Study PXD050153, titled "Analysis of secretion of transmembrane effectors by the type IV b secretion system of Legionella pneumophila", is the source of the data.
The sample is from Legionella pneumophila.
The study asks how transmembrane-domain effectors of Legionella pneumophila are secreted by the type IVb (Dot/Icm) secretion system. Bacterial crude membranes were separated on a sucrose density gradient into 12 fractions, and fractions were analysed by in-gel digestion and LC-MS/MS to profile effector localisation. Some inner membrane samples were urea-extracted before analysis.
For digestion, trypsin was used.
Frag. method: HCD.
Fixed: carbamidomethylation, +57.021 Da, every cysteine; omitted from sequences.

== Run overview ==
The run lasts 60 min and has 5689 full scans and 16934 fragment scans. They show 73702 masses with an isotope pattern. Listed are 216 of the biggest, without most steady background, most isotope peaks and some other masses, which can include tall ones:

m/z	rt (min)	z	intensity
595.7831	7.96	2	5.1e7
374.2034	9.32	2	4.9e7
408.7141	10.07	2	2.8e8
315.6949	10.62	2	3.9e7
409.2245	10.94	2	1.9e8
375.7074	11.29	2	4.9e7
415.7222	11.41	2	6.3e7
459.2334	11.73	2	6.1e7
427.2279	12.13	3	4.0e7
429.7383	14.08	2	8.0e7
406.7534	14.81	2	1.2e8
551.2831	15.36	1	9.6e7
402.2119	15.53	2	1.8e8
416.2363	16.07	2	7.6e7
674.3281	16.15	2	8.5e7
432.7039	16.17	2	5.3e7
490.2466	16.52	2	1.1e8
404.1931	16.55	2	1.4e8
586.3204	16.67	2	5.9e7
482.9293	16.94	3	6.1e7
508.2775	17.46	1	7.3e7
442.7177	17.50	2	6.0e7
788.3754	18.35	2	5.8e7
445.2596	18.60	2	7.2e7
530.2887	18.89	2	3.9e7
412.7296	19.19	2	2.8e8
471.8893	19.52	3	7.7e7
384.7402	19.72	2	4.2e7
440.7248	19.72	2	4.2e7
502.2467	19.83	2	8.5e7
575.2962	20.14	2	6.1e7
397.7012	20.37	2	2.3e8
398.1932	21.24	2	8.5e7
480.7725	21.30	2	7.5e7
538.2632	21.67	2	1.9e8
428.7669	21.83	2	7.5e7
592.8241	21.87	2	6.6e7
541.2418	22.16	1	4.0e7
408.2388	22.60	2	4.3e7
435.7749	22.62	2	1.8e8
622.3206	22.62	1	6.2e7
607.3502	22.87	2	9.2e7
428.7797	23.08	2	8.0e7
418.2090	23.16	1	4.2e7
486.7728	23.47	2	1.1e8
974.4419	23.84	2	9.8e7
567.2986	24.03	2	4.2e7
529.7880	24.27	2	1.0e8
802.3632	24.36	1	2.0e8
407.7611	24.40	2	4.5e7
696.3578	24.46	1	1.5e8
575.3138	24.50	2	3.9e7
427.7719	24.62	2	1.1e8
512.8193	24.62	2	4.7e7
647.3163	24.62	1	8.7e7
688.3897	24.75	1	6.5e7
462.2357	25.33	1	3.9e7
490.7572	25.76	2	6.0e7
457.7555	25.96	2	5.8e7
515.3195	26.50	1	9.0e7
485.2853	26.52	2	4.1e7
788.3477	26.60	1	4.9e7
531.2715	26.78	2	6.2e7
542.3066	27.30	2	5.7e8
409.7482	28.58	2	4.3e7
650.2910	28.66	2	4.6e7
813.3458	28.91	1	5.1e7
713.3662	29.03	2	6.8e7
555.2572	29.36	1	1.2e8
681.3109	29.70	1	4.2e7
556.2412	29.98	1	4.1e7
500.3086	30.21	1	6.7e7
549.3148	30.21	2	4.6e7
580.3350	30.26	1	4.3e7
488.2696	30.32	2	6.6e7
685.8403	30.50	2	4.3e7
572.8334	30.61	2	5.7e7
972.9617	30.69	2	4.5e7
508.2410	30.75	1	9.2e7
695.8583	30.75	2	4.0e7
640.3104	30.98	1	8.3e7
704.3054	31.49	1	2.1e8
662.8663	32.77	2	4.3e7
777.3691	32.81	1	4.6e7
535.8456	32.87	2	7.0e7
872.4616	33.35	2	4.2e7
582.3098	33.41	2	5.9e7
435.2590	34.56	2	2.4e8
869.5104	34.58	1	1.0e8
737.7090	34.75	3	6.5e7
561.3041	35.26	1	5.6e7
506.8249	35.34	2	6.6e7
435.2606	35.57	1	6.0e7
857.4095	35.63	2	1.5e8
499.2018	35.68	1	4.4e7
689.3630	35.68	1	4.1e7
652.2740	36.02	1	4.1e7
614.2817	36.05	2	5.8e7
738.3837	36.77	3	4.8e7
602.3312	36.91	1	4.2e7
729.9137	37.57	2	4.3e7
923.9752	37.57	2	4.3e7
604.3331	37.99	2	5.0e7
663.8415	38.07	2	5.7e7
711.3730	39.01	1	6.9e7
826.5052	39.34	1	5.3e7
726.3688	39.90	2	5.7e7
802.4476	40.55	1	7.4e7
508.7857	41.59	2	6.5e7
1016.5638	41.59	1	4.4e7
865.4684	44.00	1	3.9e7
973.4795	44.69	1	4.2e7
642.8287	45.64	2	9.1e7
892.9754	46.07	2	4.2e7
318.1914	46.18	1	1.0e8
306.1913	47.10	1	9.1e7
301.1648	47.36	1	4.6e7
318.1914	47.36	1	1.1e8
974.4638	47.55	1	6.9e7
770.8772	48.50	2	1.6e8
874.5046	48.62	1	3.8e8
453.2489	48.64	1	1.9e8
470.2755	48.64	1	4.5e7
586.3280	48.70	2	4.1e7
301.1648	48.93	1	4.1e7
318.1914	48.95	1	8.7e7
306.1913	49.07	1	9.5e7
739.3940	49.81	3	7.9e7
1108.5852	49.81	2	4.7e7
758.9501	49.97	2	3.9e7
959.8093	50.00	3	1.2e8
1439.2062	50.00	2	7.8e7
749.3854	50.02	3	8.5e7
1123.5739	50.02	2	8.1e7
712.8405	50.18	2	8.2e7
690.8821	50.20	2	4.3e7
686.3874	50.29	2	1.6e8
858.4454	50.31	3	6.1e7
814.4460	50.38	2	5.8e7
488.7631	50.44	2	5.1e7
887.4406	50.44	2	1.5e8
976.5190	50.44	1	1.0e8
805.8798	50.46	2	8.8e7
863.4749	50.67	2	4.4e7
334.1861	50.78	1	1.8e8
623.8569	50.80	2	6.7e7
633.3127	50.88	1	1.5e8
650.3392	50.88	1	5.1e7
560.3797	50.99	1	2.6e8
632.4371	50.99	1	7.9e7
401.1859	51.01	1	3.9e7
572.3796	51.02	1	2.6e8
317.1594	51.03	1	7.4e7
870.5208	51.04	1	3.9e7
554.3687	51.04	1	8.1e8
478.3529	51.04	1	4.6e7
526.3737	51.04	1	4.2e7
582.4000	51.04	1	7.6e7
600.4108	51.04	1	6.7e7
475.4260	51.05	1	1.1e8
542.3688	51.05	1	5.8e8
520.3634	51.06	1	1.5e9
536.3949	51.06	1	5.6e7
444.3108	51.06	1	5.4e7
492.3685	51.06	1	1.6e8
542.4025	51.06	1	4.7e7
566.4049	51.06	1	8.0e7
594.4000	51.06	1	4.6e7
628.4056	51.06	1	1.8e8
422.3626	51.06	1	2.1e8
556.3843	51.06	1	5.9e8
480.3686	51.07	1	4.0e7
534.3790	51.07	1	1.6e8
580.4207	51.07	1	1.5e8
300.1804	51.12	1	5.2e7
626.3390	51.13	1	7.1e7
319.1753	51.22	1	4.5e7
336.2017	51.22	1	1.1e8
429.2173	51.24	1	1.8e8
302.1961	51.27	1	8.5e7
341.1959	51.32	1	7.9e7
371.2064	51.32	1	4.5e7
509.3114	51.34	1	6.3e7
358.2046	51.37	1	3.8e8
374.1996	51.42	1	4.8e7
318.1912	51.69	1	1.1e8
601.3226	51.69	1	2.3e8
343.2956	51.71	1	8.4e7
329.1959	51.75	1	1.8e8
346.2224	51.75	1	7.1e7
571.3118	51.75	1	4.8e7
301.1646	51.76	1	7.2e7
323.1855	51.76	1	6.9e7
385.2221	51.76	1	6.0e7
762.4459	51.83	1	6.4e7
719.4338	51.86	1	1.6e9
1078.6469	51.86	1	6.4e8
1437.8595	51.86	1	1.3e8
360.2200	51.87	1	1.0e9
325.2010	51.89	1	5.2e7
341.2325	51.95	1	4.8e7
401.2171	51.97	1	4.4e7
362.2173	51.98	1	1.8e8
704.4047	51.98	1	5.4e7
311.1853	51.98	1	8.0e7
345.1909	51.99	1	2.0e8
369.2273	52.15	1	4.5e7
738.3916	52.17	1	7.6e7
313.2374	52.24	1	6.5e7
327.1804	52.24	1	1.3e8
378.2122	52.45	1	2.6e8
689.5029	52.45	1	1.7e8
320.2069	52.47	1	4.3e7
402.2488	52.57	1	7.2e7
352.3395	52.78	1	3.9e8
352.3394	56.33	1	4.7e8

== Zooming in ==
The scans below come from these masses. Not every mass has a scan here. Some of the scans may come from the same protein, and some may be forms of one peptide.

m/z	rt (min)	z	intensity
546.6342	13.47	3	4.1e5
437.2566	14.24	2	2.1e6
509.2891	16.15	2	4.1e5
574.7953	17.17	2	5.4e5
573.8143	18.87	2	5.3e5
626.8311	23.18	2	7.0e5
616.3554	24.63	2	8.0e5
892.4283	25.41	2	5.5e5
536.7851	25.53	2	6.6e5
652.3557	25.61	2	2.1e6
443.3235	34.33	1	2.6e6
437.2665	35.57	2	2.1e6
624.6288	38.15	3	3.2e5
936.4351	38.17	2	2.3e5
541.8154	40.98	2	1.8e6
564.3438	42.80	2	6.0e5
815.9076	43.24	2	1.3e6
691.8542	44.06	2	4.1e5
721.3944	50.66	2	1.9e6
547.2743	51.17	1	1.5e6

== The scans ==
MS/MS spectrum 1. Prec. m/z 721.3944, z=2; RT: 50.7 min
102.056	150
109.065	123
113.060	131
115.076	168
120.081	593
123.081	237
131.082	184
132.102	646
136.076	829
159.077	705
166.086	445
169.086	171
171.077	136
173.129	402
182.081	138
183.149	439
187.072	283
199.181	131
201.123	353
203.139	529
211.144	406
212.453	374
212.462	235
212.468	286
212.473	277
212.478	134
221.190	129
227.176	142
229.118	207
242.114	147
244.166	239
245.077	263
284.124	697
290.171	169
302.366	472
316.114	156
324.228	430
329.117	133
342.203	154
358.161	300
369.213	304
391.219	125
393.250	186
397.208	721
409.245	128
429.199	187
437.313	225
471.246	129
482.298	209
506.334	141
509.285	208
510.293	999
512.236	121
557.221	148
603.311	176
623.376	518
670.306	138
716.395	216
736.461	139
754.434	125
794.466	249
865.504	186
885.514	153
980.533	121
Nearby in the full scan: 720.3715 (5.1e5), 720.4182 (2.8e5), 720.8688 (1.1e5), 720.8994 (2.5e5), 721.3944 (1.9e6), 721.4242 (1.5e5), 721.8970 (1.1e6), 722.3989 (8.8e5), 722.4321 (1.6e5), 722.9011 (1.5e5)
Fragment ions:
y1 +L 132.102
y2 +A 203.139
y3 +S 290.171
y4 +T 391.219
b2 +DA 187.072
b3 +P 284.124
b4 +I 397.208
b5 +L 510.293
b6 +I 623.376
b7 +L 736.461
b9 +DE 980.533
a2 159.077
a4 369.213
a5 482.298
internal DEA 316.114
internal PIL 324.228
internal ILD 342.203
internal LDE 358.161
internal LDEA 429.199
internal PILI 437.313
internal ILDE 471.246
imm(E) 102.056
Proposed sequence: DAPILILDEATSAL, 99%

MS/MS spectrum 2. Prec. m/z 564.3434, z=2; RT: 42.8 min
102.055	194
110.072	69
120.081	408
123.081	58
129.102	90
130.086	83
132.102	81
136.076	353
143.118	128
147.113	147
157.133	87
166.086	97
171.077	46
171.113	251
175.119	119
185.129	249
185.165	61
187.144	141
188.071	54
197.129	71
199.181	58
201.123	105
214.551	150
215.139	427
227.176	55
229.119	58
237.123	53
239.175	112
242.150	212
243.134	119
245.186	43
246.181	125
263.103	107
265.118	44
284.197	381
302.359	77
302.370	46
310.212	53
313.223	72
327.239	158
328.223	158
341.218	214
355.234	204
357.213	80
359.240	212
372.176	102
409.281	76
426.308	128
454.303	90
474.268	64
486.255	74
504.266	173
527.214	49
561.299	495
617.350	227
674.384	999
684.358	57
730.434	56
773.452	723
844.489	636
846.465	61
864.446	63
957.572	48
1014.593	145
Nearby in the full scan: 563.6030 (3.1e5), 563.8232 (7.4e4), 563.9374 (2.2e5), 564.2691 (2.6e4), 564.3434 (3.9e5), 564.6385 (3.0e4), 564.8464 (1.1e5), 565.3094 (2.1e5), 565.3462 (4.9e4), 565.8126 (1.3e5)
Fragment ions:
y1 +R 175.119
y3 +AL 359.240
y4 +D 474.268
y5 +S 561.299
y6 +I 674.384
y7 +V 773.452
y8 +A 844.489
y9 +L 957.572
y10 +G 1014.593
b2 +LG 171.113
b3 +L 284.197
b4 +A 355.234
b5 +V 454.303
a2 143.118
a4 327.239
a5 426.308
internal LA-CO 157.133
internal LA 185.129
internal IS 201.123
internal GLA 242.150
internal GLAV 341.218
Proposed sequence: LGLAVISDALR, 99%

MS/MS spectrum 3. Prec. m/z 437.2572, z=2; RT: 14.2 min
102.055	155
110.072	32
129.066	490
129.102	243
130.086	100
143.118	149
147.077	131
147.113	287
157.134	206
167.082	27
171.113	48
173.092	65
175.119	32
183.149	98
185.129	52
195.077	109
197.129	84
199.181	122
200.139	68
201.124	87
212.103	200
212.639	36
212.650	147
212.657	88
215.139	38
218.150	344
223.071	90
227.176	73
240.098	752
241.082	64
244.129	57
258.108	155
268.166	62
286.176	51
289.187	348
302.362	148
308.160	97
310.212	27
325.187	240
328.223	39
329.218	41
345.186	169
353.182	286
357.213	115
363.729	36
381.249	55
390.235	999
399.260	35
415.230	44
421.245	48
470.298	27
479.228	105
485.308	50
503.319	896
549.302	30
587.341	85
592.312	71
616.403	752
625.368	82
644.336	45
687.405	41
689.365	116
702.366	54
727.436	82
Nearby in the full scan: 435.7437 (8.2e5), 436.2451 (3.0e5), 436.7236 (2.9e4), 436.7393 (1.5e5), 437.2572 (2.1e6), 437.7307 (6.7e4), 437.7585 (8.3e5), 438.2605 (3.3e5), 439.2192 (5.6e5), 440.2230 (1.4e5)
Fragment ions:
y1 +K 147.113
y2 +A 218.150
y3 +A 289.187
y4 +T 390.235
y5 +I 503.319
y6 +I 616.403
b2 +EQ 258.108
y1-H2O 129.102
y1-NH3 130.086
y2-H2O 200.139
y2-NH3 201.124
y5-H2O 485.308
y7-NH3 727.436
y7-H2O++ 363.729
b2-H2O 240.098
b2-NH3 241.082
b3-H2O 353.182
a1 102.055
internal TA 173.092
internal IT-H2O 197.129
internal II-CO 199.181
internal IT 215.139
internal II 227.176
internal TAA 244.129
internal ITA-H2O 268.166
internal ITA 286.176
internal IIT-H2O 310.212
internal IIT 328.223
internal ITAA 357.213
internal IITA 399.260
Proposed sequence: EQIITAAK, 99%

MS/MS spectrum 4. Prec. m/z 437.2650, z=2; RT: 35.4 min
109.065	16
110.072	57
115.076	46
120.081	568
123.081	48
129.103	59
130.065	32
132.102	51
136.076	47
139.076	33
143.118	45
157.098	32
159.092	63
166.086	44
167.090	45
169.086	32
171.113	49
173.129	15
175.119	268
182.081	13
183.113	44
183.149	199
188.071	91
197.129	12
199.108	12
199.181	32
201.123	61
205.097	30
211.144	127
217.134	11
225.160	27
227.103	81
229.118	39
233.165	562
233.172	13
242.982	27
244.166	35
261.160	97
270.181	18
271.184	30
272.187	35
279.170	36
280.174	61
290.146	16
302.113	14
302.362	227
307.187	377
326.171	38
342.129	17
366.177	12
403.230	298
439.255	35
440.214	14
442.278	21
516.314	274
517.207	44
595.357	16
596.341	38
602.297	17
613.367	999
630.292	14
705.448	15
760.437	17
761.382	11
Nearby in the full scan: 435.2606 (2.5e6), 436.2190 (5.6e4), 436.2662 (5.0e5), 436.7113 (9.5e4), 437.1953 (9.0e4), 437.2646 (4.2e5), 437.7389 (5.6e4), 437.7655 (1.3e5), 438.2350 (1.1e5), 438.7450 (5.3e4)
Fragment ions:
y1 +R 175.119
y2 +D 290.146
y3 +I 403.230
y4 +L 516.314
y5 +P 613.367
y5++ 307.187
y6 +F 760.437
b2 +IF 261.160
y5-H2O 595.357
y5-NH3 596.341
a2 233.165
internal PL-CO 183.149
internal ID-CO 201.123
internal PL 211.144
internal ID 229.118
internal PLID 439.255
imm(F) 120.081
Proposed sequence: IFPLIDR, 99%

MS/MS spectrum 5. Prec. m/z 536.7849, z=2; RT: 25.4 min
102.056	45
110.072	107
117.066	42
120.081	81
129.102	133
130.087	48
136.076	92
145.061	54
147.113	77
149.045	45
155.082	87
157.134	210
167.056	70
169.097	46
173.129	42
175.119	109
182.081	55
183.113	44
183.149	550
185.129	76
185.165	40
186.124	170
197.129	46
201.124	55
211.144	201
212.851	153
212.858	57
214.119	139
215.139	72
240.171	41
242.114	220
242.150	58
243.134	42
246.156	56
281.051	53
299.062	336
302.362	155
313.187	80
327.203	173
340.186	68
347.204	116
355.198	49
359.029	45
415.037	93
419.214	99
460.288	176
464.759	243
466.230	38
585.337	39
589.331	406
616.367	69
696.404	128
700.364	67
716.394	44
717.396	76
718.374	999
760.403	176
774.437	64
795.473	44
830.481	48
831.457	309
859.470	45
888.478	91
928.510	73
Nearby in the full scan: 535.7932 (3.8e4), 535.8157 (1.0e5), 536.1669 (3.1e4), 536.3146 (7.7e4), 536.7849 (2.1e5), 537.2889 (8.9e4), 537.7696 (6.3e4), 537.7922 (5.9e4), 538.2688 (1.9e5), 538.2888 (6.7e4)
Fragment ions:
y1 +R 175.119
y2 +A 246.156
y3 +T 347.204
y4 +L 460.288
y5 +E 589.331
y6 +E 718.374
y7 +I 831.457
y8 +P 928.510
y8++ 464.759
b2 +SG 145.061
b3 +P 242.114
b4 +I 355.198
y6-H2O 700.364
b5-H2O 466.230
a2 117.066
a3 214.119
a4 327.203
internal PIE 340.186
imm(E) 102.056
Proposed sequence: SGPIEELTAR, 99%

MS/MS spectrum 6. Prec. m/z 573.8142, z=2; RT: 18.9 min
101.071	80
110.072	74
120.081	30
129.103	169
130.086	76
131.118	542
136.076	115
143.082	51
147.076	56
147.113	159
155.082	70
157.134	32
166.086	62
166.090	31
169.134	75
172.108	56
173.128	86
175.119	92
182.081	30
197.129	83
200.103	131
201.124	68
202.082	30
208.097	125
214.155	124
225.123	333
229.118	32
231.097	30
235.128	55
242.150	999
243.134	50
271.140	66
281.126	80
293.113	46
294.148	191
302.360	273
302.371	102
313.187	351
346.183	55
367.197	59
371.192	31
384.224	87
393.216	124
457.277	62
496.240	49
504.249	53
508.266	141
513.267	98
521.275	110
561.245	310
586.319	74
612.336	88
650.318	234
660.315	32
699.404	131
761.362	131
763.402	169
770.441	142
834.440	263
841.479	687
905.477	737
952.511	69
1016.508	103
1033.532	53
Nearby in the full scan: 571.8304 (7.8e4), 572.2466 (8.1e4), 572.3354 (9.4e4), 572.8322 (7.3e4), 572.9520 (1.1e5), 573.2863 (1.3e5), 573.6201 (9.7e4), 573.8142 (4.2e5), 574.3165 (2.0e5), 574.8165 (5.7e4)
Fragment ions:
y1 +K 147.113
y2 +M[Oxidation] 294.148
y3 +V 393.216
y4 +Q 521.275
y5 +E 650.318
y6 +L 763.402
y7 +A 834.440
y8 +A 905.477
y9 +Q 1033.532
b2 +IQ 242.150
b3 +A 313.187
b4 +A 384.224
y1-H2O 129.103
y1-NH3 130.086
y4-CH4SO 457.277
y4-NH3 504.249
y5-CH4SO 586.319
y6-CH4SO 699.404
y7-CH4SO 770.441
y8-CH4SO 841.479
y9-NH3 1016.508
y9-H2O++ 508.266
b2-NH3 225.123
b4-NH3 367.197
a2 214.155
internal AA 143.082
internal QA-CO 172.108
internal QA 200.103
internal LE 243.134
internal QAA 271.140
internal LEQ 371.192
imm(Q) 101.071
Proposed sequence: IQAALEQVM[Oxidation]K, 99%

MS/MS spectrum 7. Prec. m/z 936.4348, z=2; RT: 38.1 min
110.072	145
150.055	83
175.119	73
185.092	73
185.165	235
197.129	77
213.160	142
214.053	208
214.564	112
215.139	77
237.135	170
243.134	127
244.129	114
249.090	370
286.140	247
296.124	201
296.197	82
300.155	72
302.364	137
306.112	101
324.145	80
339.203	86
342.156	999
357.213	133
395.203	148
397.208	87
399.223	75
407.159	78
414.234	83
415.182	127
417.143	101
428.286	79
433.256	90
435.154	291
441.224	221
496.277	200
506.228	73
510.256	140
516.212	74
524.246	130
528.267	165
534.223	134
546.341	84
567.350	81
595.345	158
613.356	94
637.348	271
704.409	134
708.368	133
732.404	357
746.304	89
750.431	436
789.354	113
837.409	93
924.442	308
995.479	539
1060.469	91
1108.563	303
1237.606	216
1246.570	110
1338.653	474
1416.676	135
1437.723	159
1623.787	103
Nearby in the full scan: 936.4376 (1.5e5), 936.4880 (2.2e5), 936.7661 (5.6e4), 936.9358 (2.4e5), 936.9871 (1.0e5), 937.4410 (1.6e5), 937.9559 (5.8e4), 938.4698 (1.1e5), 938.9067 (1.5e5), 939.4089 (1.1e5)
Fragment ions:
y1 +R 175.119
y3 +GY 395.203
y4 +E 524.246
y6 +AI 708.368
y7 +E 837.409
y8 +S 924.442
y9 +A 995.479
y10 +I 1108.563
y11 +E 1237.606
y12 +T 1338.653
y13 +V 1437.723
y15 +GE 1623.787
b2 +TM[Oxidation] 249.090
b3 +G 306.112
b4 +E 435.154
b5 +V 534.223
b2-CH4SO 185.092
b4-H2O 417.143
b5-H2O 516.212
b7-H2O 746.304
a4 407.159
a5 506.228
internal GEV 286.140
internal IEG 300.155
Proposed sequence: TM[Oxidation]GEVTEIASEAIEGYR, 90%

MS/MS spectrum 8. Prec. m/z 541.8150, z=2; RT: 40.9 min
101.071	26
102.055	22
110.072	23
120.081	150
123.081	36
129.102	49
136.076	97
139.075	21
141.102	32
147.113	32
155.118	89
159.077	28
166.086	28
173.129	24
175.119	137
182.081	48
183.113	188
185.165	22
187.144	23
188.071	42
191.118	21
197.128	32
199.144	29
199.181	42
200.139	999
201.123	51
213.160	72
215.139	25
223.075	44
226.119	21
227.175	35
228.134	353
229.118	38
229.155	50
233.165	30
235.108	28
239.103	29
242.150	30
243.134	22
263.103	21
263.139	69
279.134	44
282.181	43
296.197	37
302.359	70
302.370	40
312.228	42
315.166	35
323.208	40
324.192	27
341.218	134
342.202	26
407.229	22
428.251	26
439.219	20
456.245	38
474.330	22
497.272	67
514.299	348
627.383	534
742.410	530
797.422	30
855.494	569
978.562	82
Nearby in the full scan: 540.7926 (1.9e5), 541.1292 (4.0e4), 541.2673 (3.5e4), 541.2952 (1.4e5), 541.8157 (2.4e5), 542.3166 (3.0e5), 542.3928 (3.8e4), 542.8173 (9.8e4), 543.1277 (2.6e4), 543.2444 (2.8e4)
Fragment ions:
y1 +R 175.119
y4 +PLE 514.299
y5 +L 627.383
y6 +D 742.410
y7 +L 855.494
y7++ 428.251
b2 +NL 228.134
b3 +L 341.218
b4 +D 456.245
y4-NH3 497.272
b3-H2O 323.208
b3-NH3 324.192
b4-NH3 439.219
a2 200.139
internal LL-CO 199.181
internal LD-CO 201.123
internal LE-CO 215.139
internal LL 227.175
internal LD 229.118
internal LE 243.134
internal LLD 342.202
imm(E) 102.055
Proposed sequence: NLLDLPLER, 99%

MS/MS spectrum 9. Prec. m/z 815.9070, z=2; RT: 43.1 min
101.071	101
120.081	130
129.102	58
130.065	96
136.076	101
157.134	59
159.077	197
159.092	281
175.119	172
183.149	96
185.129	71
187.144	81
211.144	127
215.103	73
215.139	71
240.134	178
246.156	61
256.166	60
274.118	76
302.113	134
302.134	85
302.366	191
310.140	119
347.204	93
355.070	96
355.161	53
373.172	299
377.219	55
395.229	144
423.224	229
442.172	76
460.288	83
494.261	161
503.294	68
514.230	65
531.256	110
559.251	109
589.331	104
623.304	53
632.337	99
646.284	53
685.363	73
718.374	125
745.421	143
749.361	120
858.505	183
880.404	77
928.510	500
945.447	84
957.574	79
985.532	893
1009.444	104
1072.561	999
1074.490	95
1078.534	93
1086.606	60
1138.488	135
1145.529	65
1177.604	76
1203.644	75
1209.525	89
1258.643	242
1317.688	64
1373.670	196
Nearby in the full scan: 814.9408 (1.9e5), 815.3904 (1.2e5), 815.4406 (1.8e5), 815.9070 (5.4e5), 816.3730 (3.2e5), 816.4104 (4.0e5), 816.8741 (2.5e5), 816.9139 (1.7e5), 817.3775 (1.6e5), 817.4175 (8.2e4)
Relative to scan 5, this peptide measures about 558.24 Da heavier. The peaks in common include that scan's y1, y2, y3, y4, y5, y6 and y8.
Fragment ions:
y1 +R 175.119
y2 +A 246.156
y3 +T 347.204
y4 +L 460.288
y5 +E 589.331
y6 +E 718.374
y8 +PI 928.510
y9 +G 985.532
y10 +S 1072.561
y11 +W 1258.643
y12 +D 1373.670
b2 +AS 159.077
b4 +VD 373.172
b5 +W 559.251
b6 +S 646.284
b3-H2O 240.134
b4-H2O 355.161
a5 531.256
internal PI-CO 183.149
internal LT-CO 187.144
internal PI 211.144
internal VD 215.103
internal LT 215.139
internal WS 274.118
internal DW 302.113
internal SVD 302.134
imm(W) 159.092
Proposed sequence: ASVDWSGPIEELTAR, 99%

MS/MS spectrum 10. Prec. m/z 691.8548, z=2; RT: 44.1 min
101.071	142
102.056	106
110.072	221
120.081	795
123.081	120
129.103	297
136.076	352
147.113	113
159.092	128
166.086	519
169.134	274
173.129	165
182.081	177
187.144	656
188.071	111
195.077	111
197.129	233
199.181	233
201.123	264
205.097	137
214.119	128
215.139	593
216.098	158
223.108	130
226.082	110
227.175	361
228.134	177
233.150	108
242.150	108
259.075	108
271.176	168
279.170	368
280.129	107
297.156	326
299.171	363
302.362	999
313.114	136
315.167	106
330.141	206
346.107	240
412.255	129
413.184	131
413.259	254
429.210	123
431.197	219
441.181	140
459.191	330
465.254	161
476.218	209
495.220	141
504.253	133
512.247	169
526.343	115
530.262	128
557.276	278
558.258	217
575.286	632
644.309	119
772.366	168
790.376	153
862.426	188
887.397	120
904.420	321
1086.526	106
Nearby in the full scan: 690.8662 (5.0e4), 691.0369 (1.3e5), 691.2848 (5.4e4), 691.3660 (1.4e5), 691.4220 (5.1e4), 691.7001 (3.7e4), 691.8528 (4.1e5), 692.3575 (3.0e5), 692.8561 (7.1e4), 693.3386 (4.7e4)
Fragment ions:
y1 +F 166.086
y2 +L 279.170
b4 476.218
b5 +V 575.286
b7 +SQ 790.376
b8 +N 904.420
b2-NH3 259.075
b3-NH3 346.107
b4-NH3 459.191
b5-H2O 557.276
b5-NH3 558.258
b6-H2O 644.309
b7-H2O 772.366
b8-NH3 887.397
b10-H2O 1086.526
a1 101.071
internal VSQ-H2O 297.156
internal VSQ 315.167
internal SQN 330.141
internal VSQN 429.210
imm(F) 120.081
Proposed sequence: QM[Oxidation]SLVSQNVTLF, 99%

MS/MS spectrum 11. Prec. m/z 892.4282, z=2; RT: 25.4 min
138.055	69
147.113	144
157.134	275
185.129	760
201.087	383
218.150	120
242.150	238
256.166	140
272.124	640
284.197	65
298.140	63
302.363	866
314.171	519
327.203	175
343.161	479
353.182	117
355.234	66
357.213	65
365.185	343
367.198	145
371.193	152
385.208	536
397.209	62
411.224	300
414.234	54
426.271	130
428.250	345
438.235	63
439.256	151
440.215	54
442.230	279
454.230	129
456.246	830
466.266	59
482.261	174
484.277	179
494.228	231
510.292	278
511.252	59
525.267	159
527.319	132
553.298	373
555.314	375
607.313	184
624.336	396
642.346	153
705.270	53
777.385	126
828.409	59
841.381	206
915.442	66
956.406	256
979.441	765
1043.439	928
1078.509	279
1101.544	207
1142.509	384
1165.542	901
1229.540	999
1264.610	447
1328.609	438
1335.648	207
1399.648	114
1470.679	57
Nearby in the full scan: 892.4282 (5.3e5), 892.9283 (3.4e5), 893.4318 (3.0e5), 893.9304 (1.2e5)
Fragment ions:
y1 +K 147.113
y2 +A 218.150
y3 +M[Oxidation] 365.185
y4 +E 494.228
y5 +L 607.313
y7 +SM[Oxidation] 841.381
y8 +D 956.406
y9 +S 1043.439
y10 +V 1142.509
y11 +S 1229.540
y12 +V 1328.609
y13 +A 1399.648
y14 +A 1470.679
b2 +LA 185.129
b3 +E 314.171
b4 +A 385.208
b5 +A 456.246
b6 +V 555.314
b7 +S 642.346
y7-CH4SO 777.385
y9-CH4SO 979.441
y10-CH4SO 1078.509
y11-CH4SO 1165.542
y12-CH4SO 1264.610
y13-CH4SO 1335.648
b4-H2O 367.198
b5-H2O 438.235
b7-H2O 624.336
a2 157.134
a4 357.213
a5 428.250
a6 527.319
internal AE 201.087
internal AAV 242.150
internal AEA 272.124
internal AEAA 343.161
internal EAAV 371.193
Proposed sequence: LAEAAVSVSDSM[Oxidation]LEM[Oxidation]AK, 99%

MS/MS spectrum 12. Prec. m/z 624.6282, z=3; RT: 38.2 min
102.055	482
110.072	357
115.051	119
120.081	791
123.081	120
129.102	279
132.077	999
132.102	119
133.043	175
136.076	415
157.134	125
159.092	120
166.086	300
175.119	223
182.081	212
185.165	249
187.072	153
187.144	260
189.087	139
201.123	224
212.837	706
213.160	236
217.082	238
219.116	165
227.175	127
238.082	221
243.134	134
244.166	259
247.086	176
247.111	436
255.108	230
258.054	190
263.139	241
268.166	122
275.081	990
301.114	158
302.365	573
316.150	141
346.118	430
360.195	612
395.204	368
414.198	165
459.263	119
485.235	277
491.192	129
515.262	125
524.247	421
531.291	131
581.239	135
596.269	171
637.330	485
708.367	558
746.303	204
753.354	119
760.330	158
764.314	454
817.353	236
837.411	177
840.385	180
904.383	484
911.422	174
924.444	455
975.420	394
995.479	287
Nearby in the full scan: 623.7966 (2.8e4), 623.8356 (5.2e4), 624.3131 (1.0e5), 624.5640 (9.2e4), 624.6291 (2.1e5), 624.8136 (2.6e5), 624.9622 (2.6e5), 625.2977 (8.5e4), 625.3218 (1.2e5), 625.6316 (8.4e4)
Same neutral mass as scan 7, at another charge and at about the same time. Shared peaks include scan 7's y1, y3, y4, y6, y7, y8 and y9.
Fragment ions:
y1 +R 175.119
y3 +GY 395.204
y4 +E 524.247
y5 +I 637.330
y6 +A 708.367
y7 +E 837.411
y8 +S 924.444
y9 +A 995.479
b7 764.314
b7-H2O 746.303
imm(E) 102.055
imm(Y) 136.076
Proposed sequence: TM[Oxidation]GEVTEIASEAIEGYR, 99%

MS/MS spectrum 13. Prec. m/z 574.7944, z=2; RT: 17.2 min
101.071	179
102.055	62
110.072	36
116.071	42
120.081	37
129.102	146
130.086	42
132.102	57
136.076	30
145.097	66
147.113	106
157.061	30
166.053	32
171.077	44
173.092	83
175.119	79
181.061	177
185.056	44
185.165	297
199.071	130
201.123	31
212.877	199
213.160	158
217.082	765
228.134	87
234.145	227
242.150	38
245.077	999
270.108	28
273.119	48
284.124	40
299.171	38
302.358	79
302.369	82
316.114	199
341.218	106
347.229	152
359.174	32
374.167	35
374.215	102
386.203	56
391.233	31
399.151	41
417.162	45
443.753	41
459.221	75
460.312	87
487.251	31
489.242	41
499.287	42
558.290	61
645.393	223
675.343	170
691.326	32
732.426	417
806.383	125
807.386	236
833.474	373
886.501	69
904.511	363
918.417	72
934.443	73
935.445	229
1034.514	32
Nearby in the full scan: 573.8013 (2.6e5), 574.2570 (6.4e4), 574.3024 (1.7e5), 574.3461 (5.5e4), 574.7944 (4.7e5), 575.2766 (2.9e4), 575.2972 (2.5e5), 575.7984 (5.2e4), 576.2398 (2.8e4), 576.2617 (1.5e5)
Fragment ions:
y1 +K 147.113
y2 +S 234.145
y3 +L 347.229
y4 +L 460.312
y6 +GQ 645.393
y7 +S 732.426
y8 +T 833.474
y9 +A 904.511
b2 +DE 245.077
b3 +A 316.114
b4 +T 417.162
y1-H2O 129.102
y1-NH3 130.086
y9-H2O 886.501
y9-H2O++ 443.753
b4-H2O 399.151
a2 217.082
internal AT-CO 145.097
internal AT 173.092
internal LS 201.123
internal QL 242.150
internal SGQ 273.119
internal GQL 299.171
internal TSGQ 374.167
internal SGQL 386.203
imm(Q) 101.071
imm(E) 102.055
Proposed sequence: DEATSGQLLSK, 99%

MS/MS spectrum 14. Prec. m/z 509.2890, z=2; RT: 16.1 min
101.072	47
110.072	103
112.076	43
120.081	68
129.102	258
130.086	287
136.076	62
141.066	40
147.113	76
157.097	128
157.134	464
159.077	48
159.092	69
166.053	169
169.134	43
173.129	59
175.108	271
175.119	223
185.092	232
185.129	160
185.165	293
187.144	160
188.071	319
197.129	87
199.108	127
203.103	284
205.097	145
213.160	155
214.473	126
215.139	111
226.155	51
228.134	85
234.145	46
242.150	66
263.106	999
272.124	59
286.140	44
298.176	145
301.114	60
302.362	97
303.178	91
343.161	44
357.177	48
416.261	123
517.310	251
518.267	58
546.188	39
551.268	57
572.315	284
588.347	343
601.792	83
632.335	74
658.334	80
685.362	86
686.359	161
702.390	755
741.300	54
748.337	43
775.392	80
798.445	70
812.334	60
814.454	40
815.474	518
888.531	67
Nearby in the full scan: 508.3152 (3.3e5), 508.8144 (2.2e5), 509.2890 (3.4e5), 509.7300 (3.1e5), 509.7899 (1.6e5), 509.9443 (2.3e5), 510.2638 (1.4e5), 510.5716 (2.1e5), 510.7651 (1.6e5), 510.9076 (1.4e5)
Fragment ions:
y1 +R 175.119
y2 +Q 303.178
y3 +I 416.261
y4 +T 517.310
y5 +A 588.347
y6 +N 702.390
y7 +L 815.474
b2 +TT 203.103
y6-NH3 685.362
y7-NH3 798.445
b2-H2O 185.092
b3-H2O 298.176
a2 175.108
imm(Q) 101.072
Proposed sequence: TTLNATIQR, 99%

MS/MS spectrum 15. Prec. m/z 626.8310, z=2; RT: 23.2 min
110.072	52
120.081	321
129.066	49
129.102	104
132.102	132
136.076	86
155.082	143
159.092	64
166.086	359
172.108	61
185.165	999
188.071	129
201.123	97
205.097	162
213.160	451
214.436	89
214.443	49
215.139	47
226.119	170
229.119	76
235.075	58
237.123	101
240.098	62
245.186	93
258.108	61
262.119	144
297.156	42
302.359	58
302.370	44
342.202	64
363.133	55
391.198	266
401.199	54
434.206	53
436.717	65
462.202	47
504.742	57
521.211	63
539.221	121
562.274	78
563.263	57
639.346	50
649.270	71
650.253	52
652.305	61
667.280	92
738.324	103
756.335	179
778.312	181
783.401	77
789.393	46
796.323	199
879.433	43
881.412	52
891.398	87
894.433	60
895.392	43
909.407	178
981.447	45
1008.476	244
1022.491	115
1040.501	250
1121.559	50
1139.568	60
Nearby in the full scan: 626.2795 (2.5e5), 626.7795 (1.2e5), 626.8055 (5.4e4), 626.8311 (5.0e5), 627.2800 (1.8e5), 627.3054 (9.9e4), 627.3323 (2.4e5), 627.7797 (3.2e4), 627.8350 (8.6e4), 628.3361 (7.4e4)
Fragment ions:
y1 +L 132.102
y2 +L 245.186
y5 +HQE 639.346
y7 +GS 783.401
y9 +EQ 1040.501
y10 +V 1139.568
b2 +IV 213.160
b3 +E 342.202
b8 879.433
b9 +E 1008.476
b9++ 504.742
b10 +L 1121.559
y8-NH3 894.433
y9-H2O 1022.491
a2 185.165
imm(H) 110.072
Proposed sequence: IVEQGSHQELL, 99%

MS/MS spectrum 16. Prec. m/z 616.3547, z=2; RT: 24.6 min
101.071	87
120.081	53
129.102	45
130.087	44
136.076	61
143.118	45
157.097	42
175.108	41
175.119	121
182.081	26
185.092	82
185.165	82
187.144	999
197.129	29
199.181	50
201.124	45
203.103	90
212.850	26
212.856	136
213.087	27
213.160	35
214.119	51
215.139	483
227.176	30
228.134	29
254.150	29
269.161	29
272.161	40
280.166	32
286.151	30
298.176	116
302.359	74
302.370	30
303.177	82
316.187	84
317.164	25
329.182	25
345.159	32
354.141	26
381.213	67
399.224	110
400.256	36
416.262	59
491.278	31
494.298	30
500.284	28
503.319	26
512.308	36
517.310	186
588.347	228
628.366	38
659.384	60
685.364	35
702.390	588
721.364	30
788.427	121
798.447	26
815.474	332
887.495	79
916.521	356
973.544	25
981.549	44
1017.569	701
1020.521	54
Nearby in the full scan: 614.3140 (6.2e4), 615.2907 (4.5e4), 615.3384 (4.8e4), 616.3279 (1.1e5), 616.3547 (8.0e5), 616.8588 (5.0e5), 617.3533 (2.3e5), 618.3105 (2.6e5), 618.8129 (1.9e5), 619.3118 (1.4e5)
Relative to scan 14, this peptide measures about 214.13 Da heavier. Recurring here: scan 14's y1, y2, y3, y4, y5, y6 and y7.
Fragment ions:
y1 +R 175.119
y2 +Q 303.177
y3 +I 416.262
y4 +T 517.310
y5 +A 588.347
y6 +N 702.390
y7 +L 815.474
y8 +T 916.521
y9 +T 1017.569
b2 +TL 215.139
b3 +T 316.187
y2-NH3 286.151
y4-NH3 500.284
y6-NH3 685.364
b2-H2O 197.129
b3-H2O 298.176
b4-H2O 399.224
b5-H2O 512.308
a2 187.144
internal TT-CO 175.108
internal TT-H2O 185.092
internal TT 203.103
internal LN 228.134
internal TLN 329.182
imm(Q) 101.071
Proposed sequence: TLTTLNATIQR, 99%

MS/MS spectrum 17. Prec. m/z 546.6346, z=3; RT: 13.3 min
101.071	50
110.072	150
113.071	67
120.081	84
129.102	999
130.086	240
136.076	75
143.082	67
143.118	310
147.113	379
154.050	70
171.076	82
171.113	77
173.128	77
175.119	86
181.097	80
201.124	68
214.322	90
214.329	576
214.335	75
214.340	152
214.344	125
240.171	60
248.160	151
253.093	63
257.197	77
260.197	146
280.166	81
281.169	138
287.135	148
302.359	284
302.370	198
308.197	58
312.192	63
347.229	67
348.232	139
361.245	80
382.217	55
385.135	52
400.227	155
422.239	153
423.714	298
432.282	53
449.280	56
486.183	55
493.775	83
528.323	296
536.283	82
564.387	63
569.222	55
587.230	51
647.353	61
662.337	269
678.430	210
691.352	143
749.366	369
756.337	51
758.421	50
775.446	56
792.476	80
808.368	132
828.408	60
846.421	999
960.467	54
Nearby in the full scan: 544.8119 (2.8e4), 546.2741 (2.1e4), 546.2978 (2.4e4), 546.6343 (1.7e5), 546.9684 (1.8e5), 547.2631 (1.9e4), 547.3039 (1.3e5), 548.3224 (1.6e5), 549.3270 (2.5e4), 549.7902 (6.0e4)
Fragment ions:
y1 +K 147.113
y2 +I 260.197
y3 +T 361.245
y4 +A 432.282
y6 +DD 662.337
y7 +S 749.366
y8 +P 846.421
y8++ 423.714
y9 +N 960.467
y13++ 691.352
b2 +KK 257.197
b2++ 129.102
b5 +PPI 564.387
b6 +N 678.430
b7 +N 792.476
y1-NH3 130.086
y8-H2O 828.408
b2-NH3 240.171
b7-NH3 775.446
internal PPI 308.197
internal PPIN 422.239
internal PSDDA 486.183
internal PPINN 536.283
internal PSDDAT 587.230
Proposed sequence: KKPPINNPSDDATIK, 99%

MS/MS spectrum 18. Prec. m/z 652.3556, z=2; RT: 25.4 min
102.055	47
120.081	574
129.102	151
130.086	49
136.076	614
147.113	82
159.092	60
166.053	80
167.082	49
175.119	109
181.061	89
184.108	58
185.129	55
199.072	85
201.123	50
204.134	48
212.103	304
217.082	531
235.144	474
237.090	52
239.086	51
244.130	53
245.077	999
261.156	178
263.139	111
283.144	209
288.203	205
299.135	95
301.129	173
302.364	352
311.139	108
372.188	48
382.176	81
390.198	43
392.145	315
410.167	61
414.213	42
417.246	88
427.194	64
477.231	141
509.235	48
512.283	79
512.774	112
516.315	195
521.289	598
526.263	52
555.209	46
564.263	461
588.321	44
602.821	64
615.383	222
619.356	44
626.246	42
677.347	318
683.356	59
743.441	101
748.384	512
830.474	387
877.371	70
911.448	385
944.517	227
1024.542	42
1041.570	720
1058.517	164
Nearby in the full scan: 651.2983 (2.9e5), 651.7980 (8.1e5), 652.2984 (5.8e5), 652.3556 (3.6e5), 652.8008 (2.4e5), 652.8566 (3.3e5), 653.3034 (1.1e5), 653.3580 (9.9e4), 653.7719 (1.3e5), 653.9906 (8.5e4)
Fragment ions:
y1 +R 175.119
y2 +L 288.203
y3 +E 417.246
y4 +V 516.315
y5 +V 615.383
y6 +Q 743.441
y7 +S 830.474
y8 +N 944.517
y9 +P 1041.570
y9++ 521.289
y10++ +Y 602.821
b2 +VY 263.139
y9-NH3 1024.542
y9-H2O++ 512.283
y9-NH3++ 512.774
a2 235.144
internal PNS 299.135
internal PNSQ 427.194
internal PNSQV 526.263
imm(E) 102.055
imm(Y) 136.076
Proposed sequence: VYPNSQVVELR, 99%

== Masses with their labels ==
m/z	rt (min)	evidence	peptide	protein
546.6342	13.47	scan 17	KKPPINNPSDDATIK	dotD
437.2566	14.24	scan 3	EQIITAAK	msbA
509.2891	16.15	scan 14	TTLNATIQR	msbA
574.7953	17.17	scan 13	DEATSGQLLSK	msbA
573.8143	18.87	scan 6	IQAALEQVM[Oxidation]K	msbA
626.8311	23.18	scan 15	IVEQGSHQELL	msbA
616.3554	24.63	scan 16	TLTTLNATIQR	msbA
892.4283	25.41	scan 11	LAEAAVSVSDSM[Oxidation]LEM[Oxidation]AK	dotD
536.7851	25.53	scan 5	SGPIEELTAR	dotD
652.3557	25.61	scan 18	VYPNSQVVELR	dotD
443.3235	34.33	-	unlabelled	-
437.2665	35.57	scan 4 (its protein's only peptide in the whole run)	IFPLIDR	Uncharacterized protein (A0A2S6EYH3) (rests on one peptide)
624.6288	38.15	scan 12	TM[Oxidation]GEVTEIASEAIEGYR	msbA
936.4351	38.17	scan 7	TM[Oxidation]GEVTEIASEAIEGYR	msbA
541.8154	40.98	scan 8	NLLDLPLER	msbA
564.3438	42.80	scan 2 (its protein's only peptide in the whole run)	LGLAVISDALR	M42 family metallopeptidase (A0AAN5T0T1) (rests on one peptide)
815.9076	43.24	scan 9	ASVDWSGPIEELTAR	dotD
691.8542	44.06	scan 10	QM[Oxidation]SLVSQNVTLF	msbA
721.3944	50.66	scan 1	DAPILILDEATSAL	msbA
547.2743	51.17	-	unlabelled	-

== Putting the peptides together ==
- Scans 1, 3, 6, 7, 8, 10, 12, 13, 14, 15 and 16: 10 peptides of ATP-dependent lipid A-core flippase (msbA, Q5ZUH9). These scans cover residues 117-127, 199-215, 300-310, 320-328, 417-428, 446-453, 496-509, 517-526 and 554-564 of its 588 residues.
- Scans 5, 9, 11, 17 and 18: 5 peptides of DotD (dotD, O52183). These scans cover residues 26-57, 83-97 and 147-157 of its 163 residues.